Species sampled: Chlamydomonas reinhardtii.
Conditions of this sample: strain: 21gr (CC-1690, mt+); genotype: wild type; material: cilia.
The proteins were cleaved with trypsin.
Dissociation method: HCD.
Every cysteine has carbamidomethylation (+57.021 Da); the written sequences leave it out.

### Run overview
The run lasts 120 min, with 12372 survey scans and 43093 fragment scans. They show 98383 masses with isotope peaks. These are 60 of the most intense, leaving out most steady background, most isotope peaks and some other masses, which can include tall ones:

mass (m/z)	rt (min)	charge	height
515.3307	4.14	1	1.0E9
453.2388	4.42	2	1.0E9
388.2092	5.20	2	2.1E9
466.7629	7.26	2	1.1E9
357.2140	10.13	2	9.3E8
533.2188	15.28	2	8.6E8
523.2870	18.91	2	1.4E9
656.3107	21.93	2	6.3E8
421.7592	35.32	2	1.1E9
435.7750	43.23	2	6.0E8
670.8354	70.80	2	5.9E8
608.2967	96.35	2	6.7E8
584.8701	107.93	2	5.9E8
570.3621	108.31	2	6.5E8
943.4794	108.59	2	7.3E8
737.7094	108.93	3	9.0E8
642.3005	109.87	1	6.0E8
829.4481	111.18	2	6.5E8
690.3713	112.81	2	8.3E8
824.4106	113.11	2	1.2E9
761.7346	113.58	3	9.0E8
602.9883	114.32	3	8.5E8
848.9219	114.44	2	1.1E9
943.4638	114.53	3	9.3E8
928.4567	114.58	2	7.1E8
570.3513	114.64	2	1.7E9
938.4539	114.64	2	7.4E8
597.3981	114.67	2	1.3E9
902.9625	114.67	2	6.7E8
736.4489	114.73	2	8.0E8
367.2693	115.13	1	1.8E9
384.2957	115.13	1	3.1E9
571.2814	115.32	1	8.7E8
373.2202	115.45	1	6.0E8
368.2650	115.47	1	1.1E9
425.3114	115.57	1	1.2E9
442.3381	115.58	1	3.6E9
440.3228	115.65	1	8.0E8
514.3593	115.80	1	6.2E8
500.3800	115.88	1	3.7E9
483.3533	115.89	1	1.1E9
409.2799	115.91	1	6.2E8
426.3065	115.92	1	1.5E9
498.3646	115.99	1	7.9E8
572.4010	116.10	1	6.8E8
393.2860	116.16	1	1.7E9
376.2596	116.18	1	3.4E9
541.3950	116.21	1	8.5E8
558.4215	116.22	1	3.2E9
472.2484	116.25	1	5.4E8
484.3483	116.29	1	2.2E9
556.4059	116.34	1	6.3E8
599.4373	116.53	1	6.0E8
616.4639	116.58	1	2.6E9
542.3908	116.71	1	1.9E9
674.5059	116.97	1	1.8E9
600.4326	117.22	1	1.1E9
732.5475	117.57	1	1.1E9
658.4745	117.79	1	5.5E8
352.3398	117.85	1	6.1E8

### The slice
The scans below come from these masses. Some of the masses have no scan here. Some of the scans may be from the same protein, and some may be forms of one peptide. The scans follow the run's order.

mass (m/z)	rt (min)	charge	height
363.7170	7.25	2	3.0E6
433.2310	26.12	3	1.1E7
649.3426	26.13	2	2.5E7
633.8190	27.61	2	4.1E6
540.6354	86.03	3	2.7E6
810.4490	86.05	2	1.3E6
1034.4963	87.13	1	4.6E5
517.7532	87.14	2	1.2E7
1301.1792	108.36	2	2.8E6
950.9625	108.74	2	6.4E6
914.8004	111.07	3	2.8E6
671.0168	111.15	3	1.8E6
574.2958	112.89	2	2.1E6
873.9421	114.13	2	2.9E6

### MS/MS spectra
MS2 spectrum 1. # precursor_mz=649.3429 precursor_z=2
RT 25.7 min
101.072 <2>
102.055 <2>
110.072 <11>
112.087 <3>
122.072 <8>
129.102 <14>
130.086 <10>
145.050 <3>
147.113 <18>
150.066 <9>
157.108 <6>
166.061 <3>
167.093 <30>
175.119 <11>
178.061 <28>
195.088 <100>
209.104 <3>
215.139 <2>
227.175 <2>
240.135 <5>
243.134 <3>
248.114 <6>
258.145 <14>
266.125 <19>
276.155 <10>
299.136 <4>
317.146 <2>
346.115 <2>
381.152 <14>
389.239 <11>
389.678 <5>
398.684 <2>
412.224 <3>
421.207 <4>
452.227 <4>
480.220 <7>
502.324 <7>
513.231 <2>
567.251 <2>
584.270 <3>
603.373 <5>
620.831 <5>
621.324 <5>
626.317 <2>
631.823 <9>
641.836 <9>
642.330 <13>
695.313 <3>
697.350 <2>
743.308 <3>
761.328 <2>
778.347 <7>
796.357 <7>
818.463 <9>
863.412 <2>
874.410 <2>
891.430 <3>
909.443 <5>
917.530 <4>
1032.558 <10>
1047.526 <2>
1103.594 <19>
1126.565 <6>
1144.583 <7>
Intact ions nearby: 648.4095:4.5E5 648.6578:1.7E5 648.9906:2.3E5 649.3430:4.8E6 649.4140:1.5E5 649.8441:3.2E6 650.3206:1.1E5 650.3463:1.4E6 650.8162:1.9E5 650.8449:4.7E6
Call: GHADVSQTLLEK (near certain)
Source protein: Flagellar associated protein (CHLRE_14g614850v5, A0A2K3CXH6)
Ion assignments: 195.088 (b2), 167.093 (a2), 266.125 (b3), 1103.594 (y10), 147.113 (y1), 258.145 (y2-H2O), 129.102 (y1-H2O), 381.152 (b4), 110.072 (H immonium), 389.239 (y3), 130.086 (y1-NH3), 276.155 (y2), 1032.558 (y9), 818.463 (y7), 796.357 (b8), 778.347 (b8-H2O), 502.324 (y4), 480.220 (b5), 248.114 (b3-H2O), 603.373 (y5), 909.443 (b9), 620.831 (y11++), 389.678 (b8-H2O++), 917.530 (y8), 452.227 (a5), 299.136 (int. SQT-H2O), 243.134 (int. LE), 209.104 (int. HA), 891.430 (b9-H2O), 695.313 (b7), 567.251 (b6), 215.139 (int. TL), 398.684 (b8++), 317.146 (int. SQT), 102.055 (E immonium), 101.072 (Q immonium), 227.175 (int. LL)

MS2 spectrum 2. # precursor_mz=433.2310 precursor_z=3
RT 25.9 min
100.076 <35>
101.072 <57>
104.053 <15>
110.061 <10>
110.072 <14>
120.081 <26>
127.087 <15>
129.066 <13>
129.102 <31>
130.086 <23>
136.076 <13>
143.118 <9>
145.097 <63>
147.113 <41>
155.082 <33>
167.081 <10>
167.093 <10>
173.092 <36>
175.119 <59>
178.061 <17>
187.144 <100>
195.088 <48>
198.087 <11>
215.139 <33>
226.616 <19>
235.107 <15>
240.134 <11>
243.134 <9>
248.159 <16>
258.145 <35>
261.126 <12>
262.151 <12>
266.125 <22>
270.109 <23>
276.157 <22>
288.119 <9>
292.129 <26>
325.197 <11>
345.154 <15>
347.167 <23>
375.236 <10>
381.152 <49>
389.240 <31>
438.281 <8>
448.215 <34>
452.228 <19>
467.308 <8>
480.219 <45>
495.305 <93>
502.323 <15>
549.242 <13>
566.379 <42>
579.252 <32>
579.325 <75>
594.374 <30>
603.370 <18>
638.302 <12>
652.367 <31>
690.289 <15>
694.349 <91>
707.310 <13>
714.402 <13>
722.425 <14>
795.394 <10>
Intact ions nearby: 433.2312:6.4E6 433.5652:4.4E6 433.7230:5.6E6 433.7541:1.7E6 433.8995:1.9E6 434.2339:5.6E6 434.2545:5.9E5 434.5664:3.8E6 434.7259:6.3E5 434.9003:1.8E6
The same neutral mass as scan 1, in a different charge state and at about the same time. Shared peaks include that scan's b3, b4, b5, y1, y2, y3, y4 and y5.
Call: GHADVSQTLLEK (near certain)
Source protein: Flagellar associated protein (CHLRE_14g614850v5, A0A2K3CXH6)
Ion assignments: 101.072 (Q immonium), 381.152 (b4), 195.088 (b2), 480.219 (b5), 147.113 (y1), 258.145 (y2-H2O), 389.240 (y3), 129.102 (y1-H2O), 130.086 (y1-NH3), 276.157 (y2), 266.125 (b3), 452.228 (a5), 603.370 (y5), 502.323 (y4), 110.072 (H immonium), 714.402 (y6-NH3), 549.242 (b6-H2O), 167.093 (a2)

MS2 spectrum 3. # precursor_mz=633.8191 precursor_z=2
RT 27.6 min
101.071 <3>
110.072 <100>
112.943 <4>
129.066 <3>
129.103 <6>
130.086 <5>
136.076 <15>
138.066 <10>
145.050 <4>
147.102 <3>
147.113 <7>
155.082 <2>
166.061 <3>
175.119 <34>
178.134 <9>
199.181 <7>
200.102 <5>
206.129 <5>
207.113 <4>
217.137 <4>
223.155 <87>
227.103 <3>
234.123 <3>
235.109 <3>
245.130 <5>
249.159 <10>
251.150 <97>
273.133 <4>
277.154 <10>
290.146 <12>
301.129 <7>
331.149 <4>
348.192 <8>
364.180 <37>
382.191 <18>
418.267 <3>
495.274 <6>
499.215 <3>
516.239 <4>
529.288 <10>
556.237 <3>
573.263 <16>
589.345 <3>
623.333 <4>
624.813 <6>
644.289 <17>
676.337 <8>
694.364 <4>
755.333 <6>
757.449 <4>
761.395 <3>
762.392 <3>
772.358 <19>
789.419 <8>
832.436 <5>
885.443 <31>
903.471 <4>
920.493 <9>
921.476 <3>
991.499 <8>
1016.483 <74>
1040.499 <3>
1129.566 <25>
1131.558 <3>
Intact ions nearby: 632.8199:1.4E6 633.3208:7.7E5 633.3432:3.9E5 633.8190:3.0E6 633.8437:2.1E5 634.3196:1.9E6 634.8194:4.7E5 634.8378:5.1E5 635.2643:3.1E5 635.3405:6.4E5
Call: HLMLQAGPEDR (near certain)
Source protein: Flagellar associated protein (CHLRE_14g614850v5, A0A2K3CXH6)
Ion assignments: 110.072 (H immonium), 251.150 (b2), 223.155 (a2), 1016.483 (y9), 364.180 (b3-H2O), 175.119 (y1), 885.443 (y8), 1129.566 (y10), 772.358 (y7), 382.191 (b3), 573.263 (y5), 290.146 (y2), 624.813 (prec-H2O++), 495.274 (b4), 755.333 (y7-NH3), 200.102 (int. QA), 245.130 (int. LM), 217.137 (int. LM-CO), 516.239 (y4), 694.364 (b6), 623.333 (b5), 129.066 (int. AG), 499.215 (y4-NH3), 101.071 (Q immonium), 227.103 (int. PE), 556.237 (y5-NH3), 155.082 (int. GP)

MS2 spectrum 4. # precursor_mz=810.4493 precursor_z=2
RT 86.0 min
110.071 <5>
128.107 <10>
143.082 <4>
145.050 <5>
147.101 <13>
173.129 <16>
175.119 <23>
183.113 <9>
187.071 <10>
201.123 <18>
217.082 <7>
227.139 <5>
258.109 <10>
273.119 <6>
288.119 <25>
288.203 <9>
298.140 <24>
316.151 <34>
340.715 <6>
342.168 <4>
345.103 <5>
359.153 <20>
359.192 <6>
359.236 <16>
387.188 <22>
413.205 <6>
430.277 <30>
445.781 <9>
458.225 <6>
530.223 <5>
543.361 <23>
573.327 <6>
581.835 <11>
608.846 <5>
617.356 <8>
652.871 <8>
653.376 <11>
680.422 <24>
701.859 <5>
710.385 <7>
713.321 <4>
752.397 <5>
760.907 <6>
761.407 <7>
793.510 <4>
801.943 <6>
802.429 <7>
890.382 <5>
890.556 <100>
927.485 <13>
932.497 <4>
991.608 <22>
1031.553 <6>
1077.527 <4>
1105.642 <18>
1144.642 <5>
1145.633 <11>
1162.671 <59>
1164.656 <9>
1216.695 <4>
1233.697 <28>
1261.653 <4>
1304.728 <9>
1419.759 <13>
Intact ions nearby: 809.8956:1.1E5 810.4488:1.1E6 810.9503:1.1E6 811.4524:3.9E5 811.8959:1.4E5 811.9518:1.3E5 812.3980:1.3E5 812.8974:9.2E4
Call: VTDAAGNTPLHLAALR (near certain)
Source protein: Flagellar associated protein (CHLRE_14g614850v5, A0A2K3CXH6)
Ion assignments: 890.556 (y8), 1162.671 (y11), 316.151 (b3), 430.277 (y4), 1233.697 (y12), 288.119 (int. TDA), 680.422 (y6), 298.140 (b3-H2O), 175.119 (y1), 543.361 (y5), 991.608 (y9), 387.188 (b4), 359.153 (int. TDAA), 1105.642 (y10), 201.123 (b2), 359.236 (y3), 173.129 (a2), 1419.759 (y14), 653.376 (y13++ isotope), 581.835 (y11++), 1145.633 (y11-NH3), 187.071 (int. DA), 258.109 (int. DAA), 288.203 (y2), 183.113 (b2-H2O), 1304.728 (y13), 445.781 (y8++), 617.356 (y12++), 652.871 (y13++), 710.385 (y14++), 761.407 (y15++ isotope), 217.082 (int. TD), 458.225 (b5), 760.907 (y15++), 359.192 (a4), 573.327 (y11-NH3++), 273.119 (int. GNT), 801.943 (prec-NH3++), 1144.642 (y11-H2O), 110.071 (H immonium), 608.846 (y12-NH3++), 752.397 (y15-NH3++), 793.510 (y7), 1261.653 (b13), 713.321 (b8-NH3), 1216.695 (y12-NH3), 1077.527 (b11), 143.082 (int. AA)

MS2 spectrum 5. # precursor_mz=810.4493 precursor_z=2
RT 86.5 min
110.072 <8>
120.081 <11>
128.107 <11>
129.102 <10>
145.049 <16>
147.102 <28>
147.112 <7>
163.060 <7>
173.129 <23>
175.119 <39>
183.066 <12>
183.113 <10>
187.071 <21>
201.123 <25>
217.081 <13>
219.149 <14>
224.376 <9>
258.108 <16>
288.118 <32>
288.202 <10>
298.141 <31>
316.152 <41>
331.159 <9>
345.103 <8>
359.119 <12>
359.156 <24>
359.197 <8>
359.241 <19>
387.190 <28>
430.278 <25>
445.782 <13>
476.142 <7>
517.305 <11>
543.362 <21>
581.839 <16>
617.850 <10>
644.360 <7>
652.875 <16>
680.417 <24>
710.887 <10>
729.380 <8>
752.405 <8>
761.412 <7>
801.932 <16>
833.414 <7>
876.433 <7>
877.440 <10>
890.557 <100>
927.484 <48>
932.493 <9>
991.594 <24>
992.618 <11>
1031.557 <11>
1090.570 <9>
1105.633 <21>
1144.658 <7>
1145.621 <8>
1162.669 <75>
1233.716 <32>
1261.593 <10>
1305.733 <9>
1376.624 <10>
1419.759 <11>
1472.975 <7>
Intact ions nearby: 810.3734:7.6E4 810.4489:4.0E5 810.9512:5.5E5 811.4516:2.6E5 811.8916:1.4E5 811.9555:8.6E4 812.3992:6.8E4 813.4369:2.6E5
Same precursor as scan 4. The peaks in common include scan 4's y8++, y9, y10, y11, y11++, y12, y13++ and y14.
Call: VTDAAGNTPLHLAALR (near certain)
Source protein: Flagellar associated protein (CHLRE_14g614850v5, A0A2K3CXH6)
Ion assignments: 890.557 (y8), 1162.669 (y11), 316.152 (b3), 175.119 (y1), 1233.716 (y12), 288.118 (int. TDA), 298.141 (b3-H2O), 387.190 (b4), 201.123 (b2), 430.278 (y4), 991.594 (y9), 359.156 (int. TDAA), 680.417 (y6), 173.129 (a2), 1105.633 (y10), 543.362 (y5), 187.071 (int. DA), 359.241 (y3), 652.875 (y13++), 581.839 (y11++), 801.932 (prec-NH3++), 258.108 (int. DAA), 445.782 (y8++), 217.081 (int. TD), 1419.759 (y14), 288.202 (y2), 183.113 (b2-H2O), 752.405 (y15-NH3++), 110.072 (H immonium), 1144.658 (y11-H2O), 644.360 (y13-NH3++)

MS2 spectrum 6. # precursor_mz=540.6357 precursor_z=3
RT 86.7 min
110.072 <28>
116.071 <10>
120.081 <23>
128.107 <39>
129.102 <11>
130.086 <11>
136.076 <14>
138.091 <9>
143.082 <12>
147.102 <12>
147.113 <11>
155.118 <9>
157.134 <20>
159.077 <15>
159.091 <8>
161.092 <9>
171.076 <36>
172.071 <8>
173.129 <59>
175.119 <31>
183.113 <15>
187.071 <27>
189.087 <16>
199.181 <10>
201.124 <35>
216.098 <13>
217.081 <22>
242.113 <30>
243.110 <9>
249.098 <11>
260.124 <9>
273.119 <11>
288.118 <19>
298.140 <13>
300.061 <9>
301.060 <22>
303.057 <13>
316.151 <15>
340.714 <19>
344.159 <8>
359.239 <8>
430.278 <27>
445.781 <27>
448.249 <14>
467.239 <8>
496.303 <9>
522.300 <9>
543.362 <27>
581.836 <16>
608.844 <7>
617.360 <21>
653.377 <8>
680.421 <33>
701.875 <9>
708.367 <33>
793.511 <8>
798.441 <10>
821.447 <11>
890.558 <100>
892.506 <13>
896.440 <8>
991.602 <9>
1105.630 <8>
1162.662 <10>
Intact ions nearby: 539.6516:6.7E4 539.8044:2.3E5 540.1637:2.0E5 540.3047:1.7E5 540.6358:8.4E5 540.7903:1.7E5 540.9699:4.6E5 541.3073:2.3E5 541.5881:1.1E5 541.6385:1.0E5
Same neutral mass as scan 4, at another charge. Shared peaks include scan 4's y7, y8, y8++, y9, y10, y11, y11++ and y12++.
Call: VTDAAGNTPLHLAALR (near certain)
Source protein: Flagellar associated protein (CHLRE_14g614850v5, A0A2K3CXH6)
Ion assignments: 890.558 (y8), 173.129 (a2), 201.124 (b2), 680.421 (y6), 175.119 (y1), 110.072 (H immonium), 445.781 (y8++), 187.071 (int. DA), 430.278 (y4), 543.362 (y5), 217.081 (int. TD), 617.360 (y12++), 340.714 (y6++), 288.118 (int. TDA), 581.836 (y11++), 189.087 (int. TD-CO), 183.113 (b2-H2O), 316.151 (b3), 159.077 (int. DA-CO), 298.140 (b3-H2O), 216.098 (int. NT), 143.082 (int. AA), 273.119 (int. GNT), 1162.662 (y11), 991.602 (y9), 701.875 (y14-NH3++), 496.303 (y9++), 243.110 (int. AGN), 793.511 (y7), 172.071 (int. GN), 344.159 (int. AGNT), 359.239 (y3), 1105.630 (y10), 608.844 (y12-NH3++)

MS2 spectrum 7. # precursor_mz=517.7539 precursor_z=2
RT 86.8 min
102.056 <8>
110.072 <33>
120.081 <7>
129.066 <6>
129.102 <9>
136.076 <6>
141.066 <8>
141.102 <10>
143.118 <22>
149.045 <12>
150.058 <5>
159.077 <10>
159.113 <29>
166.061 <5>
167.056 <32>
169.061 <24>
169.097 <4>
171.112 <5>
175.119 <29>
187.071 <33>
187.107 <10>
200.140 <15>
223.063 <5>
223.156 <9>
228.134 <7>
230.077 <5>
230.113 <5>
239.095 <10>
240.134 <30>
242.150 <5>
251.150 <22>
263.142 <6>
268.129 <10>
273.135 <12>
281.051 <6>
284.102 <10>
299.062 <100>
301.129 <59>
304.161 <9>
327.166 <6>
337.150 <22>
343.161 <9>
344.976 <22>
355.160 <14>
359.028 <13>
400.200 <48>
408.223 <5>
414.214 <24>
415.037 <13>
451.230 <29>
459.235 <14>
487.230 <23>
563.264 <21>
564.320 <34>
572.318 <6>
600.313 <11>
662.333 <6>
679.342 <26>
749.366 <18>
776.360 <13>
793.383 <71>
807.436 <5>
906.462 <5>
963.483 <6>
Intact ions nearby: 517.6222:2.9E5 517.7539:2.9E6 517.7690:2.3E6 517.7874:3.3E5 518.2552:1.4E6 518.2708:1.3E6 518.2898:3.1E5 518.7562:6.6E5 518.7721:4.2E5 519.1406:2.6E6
Call: EGVSVYHLM (near certain)
Source protein: Flagellar associated protein (CHLRE_14g614850v5, A0A2K3CXH6)
Ion assignments: 400.200 (y3), 187.071 (b2), 110.072 (H immonium), 169.061 (b2-H2O), 414.214 (int. YHL), 487.230 (int. SVYH), 563.264 (y4), 749.366 (y6), 355.160 (b4-H2O), 268.129 (b3-H2O), 159.077 (a2), 102.056 (a1), 662.333 (y5), 136.076 (Y immonium), 263.142 (y2), 150.058 (y1)

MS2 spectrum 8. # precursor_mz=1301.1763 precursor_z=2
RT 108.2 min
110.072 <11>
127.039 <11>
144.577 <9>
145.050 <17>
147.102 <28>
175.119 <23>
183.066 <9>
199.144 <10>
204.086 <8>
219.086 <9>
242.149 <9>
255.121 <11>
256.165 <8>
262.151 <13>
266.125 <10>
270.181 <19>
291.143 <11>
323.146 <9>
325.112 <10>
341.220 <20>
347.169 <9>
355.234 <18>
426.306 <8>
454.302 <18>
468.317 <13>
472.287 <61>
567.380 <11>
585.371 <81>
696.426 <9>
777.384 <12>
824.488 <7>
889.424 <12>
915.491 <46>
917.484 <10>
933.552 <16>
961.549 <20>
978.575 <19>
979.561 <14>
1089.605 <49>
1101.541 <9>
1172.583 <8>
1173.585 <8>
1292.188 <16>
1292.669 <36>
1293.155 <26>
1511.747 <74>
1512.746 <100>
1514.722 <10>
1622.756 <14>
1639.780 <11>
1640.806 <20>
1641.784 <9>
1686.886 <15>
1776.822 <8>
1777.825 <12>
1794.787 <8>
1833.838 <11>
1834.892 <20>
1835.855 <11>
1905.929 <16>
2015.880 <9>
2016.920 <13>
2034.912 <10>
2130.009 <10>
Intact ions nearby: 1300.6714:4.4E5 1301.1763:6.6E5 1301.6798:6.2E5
Call: VVAALLEAGHQPN[Deamidated]QAADTGGDIPLSR (toss-up); alternatively VVAALLEAGHQPNQ[Deamidated]AADTGGDIPLSR (toss-up)
The site of the modification is ambiguous.
Source protein: Flagellar associated protein (CHLRE_14g614850v5, A0A2K3CXH6)
Ion assignments under the best match: 1512.746 (y15), 585.371 (y5), 472.287 (y4), 1089.605 (b11), 915.491 (y9), 1292.669 (prec-NH3++), 175.119 (y1), 1834.892 (y18), 961.549 (b10), 341.220 (b4), 1640.806 (y16), 270.181 (b3), 355.234 (int. VAAL), 454.302 (b5), 1905.929 (y19), 933.552 (a10), 1622.756 (y16-H2O), 2016.920 (y20-H2O), 262.151 (y2), 889.424 (y17++), 1777.825 (y17), 567.380 (b6), 110.072 (H immonium), 199.144 (b2), 2034.912 (y20), 2130.009 (b22), 266.125 (int. HQ), 242.149 (int. VAA), 1101.541 (y11), 696.426 (b7), 323.146 (int. GHQ), 426.306 (a5), 1173.585 (y12 isotope), 1172.583 (y12), 256.165 (int. AAL), 824.488 (b9)

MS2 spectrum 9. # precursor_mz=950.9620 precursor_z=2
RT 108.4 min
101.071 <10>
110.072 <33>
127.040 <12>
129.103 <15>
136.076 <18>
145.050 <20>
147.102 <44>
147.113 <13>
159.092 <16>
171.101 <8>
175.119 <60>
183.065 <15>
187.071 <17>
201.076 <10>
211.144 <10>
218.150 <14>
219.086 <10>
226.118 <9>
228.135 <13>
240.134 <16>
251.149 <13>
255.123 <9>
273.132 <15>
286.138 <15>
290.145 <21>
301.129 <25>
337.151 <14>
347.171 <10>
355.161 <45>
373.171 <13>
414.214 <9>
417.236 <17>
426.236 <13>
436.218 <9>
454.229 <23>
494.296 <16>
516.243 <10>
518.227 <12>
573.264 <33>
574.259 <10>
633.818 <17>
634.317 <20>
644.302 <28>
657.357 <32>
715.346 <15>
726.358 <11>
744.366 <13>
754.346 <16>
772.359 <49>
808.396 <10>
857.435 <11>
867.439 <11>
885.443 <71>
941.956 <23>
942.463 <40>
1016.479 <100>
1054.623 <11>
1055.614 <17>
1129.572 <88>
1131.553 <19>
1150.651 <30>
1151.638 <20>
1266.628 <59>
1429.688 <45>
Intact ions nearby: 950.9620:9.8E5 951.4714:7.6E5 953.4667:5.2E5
Relative to scan 3, the neutral mass is about 634.29 Da heavier. Shared peaks include that scan's y1, y2, y4 and y5. Shifted by that mass: scan 3's b2 to 885.443 (b8 here), b3 to 1016.479 (b9 here), b4 to 1129.572 (b10 here).
Call: EGVSVYHLMLQAGPEDR (very likely)
Source protein: Flagellar associated protein (CHLRE_14g614850v5, A0A2K3CXH6)
Ion assignments: 1016.479 (b9), 1129.572 (b10), 885.443 (b8), 175.119 (y1), 1266.628 (y11), 772.359 (b7), 355.161 (b4-H2O), 1429.688 (y12), 942.463 (prec-NH3++), 573.264 (y5), 110.072 (H immonium), 644.302 (y6), 301.129 (int. YH), 454.229 (b5-H2O), 941.956 (prec-H2O++), 290.145 (y2), 634.317 (y11++ isotope), 136.076 (Y immonium), 633.818 (y11++), 187.071 (b2), 754.346 (b7-H2O), 715.346 (y12++), 273.132 (int. YH-CO), 286.138 (b3), 251.149 (int. HL), 373.171 (b4), 744.366 (a7), 867.439 (b8-H2O), 808.396 (y14++), 516.243 (y4), 101.071 (Q immonium), 226.118 (int. AGP), 414.214 (int. YHL)

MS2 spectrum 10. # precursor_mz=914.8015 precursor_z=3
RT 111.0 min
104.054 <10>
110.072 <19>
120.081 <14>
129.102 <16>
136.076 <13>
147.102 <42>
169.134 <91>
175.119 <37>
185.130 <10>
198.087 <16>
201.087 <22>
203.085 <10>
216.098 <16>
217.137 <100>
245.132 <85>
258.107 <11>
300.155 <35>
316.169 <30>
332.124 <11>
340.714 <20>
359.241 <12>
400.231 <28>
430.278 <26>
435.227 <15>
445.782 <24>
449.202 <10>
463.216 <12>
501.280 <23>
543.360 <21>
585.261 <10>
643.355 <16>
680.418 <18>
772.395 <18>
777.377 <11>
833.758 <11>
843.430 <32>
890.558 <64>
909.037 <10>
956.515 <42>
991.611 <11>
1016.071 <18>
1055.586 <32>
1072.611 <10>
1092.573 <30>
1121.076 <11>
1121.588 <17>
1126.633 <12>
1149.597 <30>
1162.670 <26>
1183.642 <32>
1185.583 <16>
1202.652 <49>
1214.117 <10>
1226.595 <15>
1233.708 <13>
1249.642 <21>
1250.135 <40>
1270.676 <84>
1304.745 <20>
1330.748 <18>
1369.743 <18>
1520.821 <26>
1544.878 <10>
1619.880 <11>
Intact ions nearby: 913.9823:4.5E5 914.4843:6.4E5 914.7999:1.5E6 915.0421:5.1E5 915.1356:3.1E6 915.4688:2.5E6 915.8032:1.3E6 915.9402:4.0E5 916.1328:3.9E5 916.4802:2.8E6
Compared with scan 6, this peptide measures about 1122.50 Da heavier. Shared peaks include scan 6's y4, y5, y6, y6++, y8, y8++, y9 and y11.
Call: LMAEGGPGMAAHVTDAAGNTPLHLAALR (near certain)
Source protein: Flagellar associated protein (CHLRE_14g614850v5, A0A2K3CXH6)
Ion assignments: 217.137 (a2), 245.132 (b2), 890.558 (y8), 1250.135 (y26++ isotope), 175.119 (y1), 316.169 (b3), 1092.573 (y22++), 1149.597 (y24++), 1520.821 (y15), 430.278 (y4), 1162.670 (y11), 445.782 (y8++), 201.087 (int. AE), 543.360 (y5), 1249.642 (y26++), 340.714 (y6++), 1304.745 (y13), 110.072 (H immonium), 680.418 (y6), 216.098 (int. NT), 198.087 (int. NT-H2O), 1233.708 (y12), 359.241 (y3), 258.107 (int. AEG), 1619.880 (y16), 991.611 (y9), 1121.076 (y23++), 203.085 (int. MA), 185.130 (int. LA), 104.054 (M immonium), 1214.117 (y25++)

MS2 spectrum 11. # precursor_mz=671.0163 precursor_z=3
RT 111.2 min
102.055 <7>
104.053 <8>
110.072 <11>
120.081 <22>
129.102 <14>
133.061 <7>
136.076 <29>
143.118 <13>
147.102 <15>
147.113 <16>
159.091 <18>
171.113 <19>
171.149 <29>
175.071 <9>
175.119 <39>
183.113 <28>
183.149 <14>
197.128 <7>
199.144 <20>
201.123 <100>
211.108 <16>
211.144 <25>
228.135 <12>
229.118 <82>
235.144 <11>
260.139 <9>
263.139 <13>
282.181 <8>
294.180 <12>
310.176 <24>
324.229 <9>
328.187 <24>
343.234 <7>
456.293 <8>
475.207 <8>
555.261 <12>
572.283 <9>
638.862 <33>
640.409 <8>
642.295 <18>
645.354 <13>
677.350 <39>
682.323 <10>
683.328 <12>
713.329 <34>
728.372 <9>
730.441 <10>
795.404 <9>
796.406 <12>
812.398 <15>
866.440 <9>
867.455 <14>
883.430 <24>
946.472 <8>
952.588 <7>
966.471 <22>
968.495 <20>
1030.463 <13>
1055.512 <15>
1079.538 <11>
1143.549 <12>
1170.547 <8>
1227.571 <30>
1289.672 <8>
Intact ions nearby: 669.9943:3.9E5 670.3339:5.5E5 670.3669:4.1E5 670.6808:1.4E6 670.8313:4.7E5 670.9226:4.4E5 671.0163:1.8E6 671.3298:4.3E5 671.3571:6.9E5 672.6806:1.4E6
Call: EVVVETPLLM[Oxidation]AVASHQDR isolated at M+1 (near certain)
Source protein: Flagellar associated protein (CHLRE_14g614850v5, A0A2K3CXH6)
Ion assignments: 201.123 (a2), 229.118 (b2), 175.119 (y1), 677.350 (y12++), 713.329 (y6), 171.149 (int. VV-CO), 211.144 (int. PL), 883.430 (y8), 310.176 (b3-H2O), 328.187 (b3), 966.471 (y9-CH4SO), 199.144 (int. VV), 171.113 (int. AV), 642.295 (y5), 211.108 (b2-H2O), 812.398 (y7), 183.149 (int. PL-CO), 645.354 (y12-CH4SO++), 1030.463 (y9), 143.118 (int. AV-CO), 555.261 (y4), 1143.549 (y10), 110.072 (H immonium), 572.283 (y10++), 324.229 (int. PLL), 104.053 (M immonium), 102.055 (a1)

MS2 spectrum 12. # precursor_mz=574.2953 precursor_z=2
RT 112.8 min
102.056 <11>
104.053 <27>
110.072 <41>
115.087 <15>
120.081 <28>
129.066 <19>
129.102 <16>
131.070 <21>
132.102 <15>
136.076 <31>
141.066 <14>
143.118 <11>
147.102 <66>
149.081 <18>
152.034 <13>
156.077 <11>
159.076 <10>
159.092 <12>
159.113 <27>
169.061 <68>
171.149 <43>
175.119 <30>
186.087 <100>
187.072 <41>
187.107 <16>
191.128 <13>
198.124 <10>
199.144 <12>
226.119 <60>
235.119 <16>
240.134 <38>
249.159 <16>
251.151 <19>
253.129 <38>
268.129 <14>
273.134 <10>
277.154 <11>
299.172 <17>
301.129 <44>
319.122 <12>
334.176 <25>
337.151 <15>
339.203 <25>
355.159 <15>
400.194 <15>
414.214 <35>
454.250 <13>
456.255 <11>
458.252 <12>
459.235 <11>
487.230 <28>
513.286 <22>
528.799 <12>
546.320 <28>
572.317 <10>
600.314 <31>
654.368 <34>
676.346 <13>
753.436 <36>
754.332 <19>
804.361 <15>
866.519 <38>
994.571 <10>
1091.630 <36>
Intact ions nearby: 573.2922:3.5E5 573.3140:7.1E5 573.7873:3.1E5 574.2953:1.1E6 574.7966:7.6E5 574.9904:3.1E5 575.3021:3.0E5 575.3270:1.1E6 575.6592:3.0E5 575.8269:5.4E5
Relative to scan 7, the neutral mass is about 113.08 Da heavier. Recurring here: that scan's b2. Moved by the same mass: that scan's y3 to 513.286 (y4 here), y4 to 676.346 (y5 here).
Call: EGVSVYHLML (likely)
Source protein: Flagellar associated protein (CHLRE_14g614850v5, A0A2K3CXH6), if the peptide is right
Ion assignments: 169.061 (b2-H2O), 187.072 (b2), 110.072 (H immonium), 136.076 (Y immonium), 104.053 (M immonium), 513.286 (y4), 132.102 (y1), 355.159 (b4-H2O), 268.129 (b3-H2O), 676.346 (y5), 102.056 (a1), 159.076 (a2)

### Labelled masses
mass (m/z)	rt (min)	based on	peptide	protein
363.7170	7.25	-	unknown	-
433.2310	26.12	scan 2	GHADVSQTLLEK	Flagellar associated protein (A0A2K3CXH6)
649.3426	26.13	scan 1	GHADVSQTLLEK	Flagellar associated protein (A0A2K3CXH6)
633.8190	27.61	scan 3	HLMLQAGPEDR	Flagellar associated protein (A0A2K3CXH6)
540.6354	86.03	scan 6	VTDAAGNTPLHLAALR	Flagellar associated protein (A0A2K3CXH6)
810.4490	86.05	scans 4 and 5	VTDAAGNTPLHLAALR	Flagellar associated protein (A0A2K3CXH6)
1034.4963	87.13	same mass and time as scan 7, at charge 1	EGVSVYHLM	Flagellar associated protein (A0A2K3CXH6)
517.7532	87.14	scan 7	EGVSVYHLM	Flagellar associated protein (A0A2K3CXH6)
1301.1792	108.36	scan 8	VVAALLEAGHQPN[Deamidated]QAADTGGDIPLSR (site uncertain)	Flagellar associated protein (A0A2K3CXH6)
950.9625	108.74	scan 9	EGVSVYHLMLQAGPEDR	Flagellar associated protein (A0A2K3CXH6)
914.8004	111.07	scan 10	LMAEGGPGMAAHVTDAAGNTPLHLAALR	Flagellar associated protein (A0A2K3CXH6)
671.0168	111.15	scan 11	EVVVETPLLM[Oxidation]AVASHQDR isolated at M+1	Flagellar associated protein (A0A2K3CXH6)
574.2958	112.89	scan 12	EGVSVYHLML (uncertain)	Flagellar associated protein (A0A2K3CXH6), if the peptide is right
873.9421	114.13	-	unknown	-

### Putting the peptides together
- Scans 1, 2, 3, 4, 5, 6, 7, 8, 9, 10 and 11: 8 peptides of Flagellar associated protein (CHLRE_14g614850v5, A0A2K3CXH6). These scans cover residues 310-349, 363-379 and 404-447 of its 2057 residues. Scan 12 may belong here too.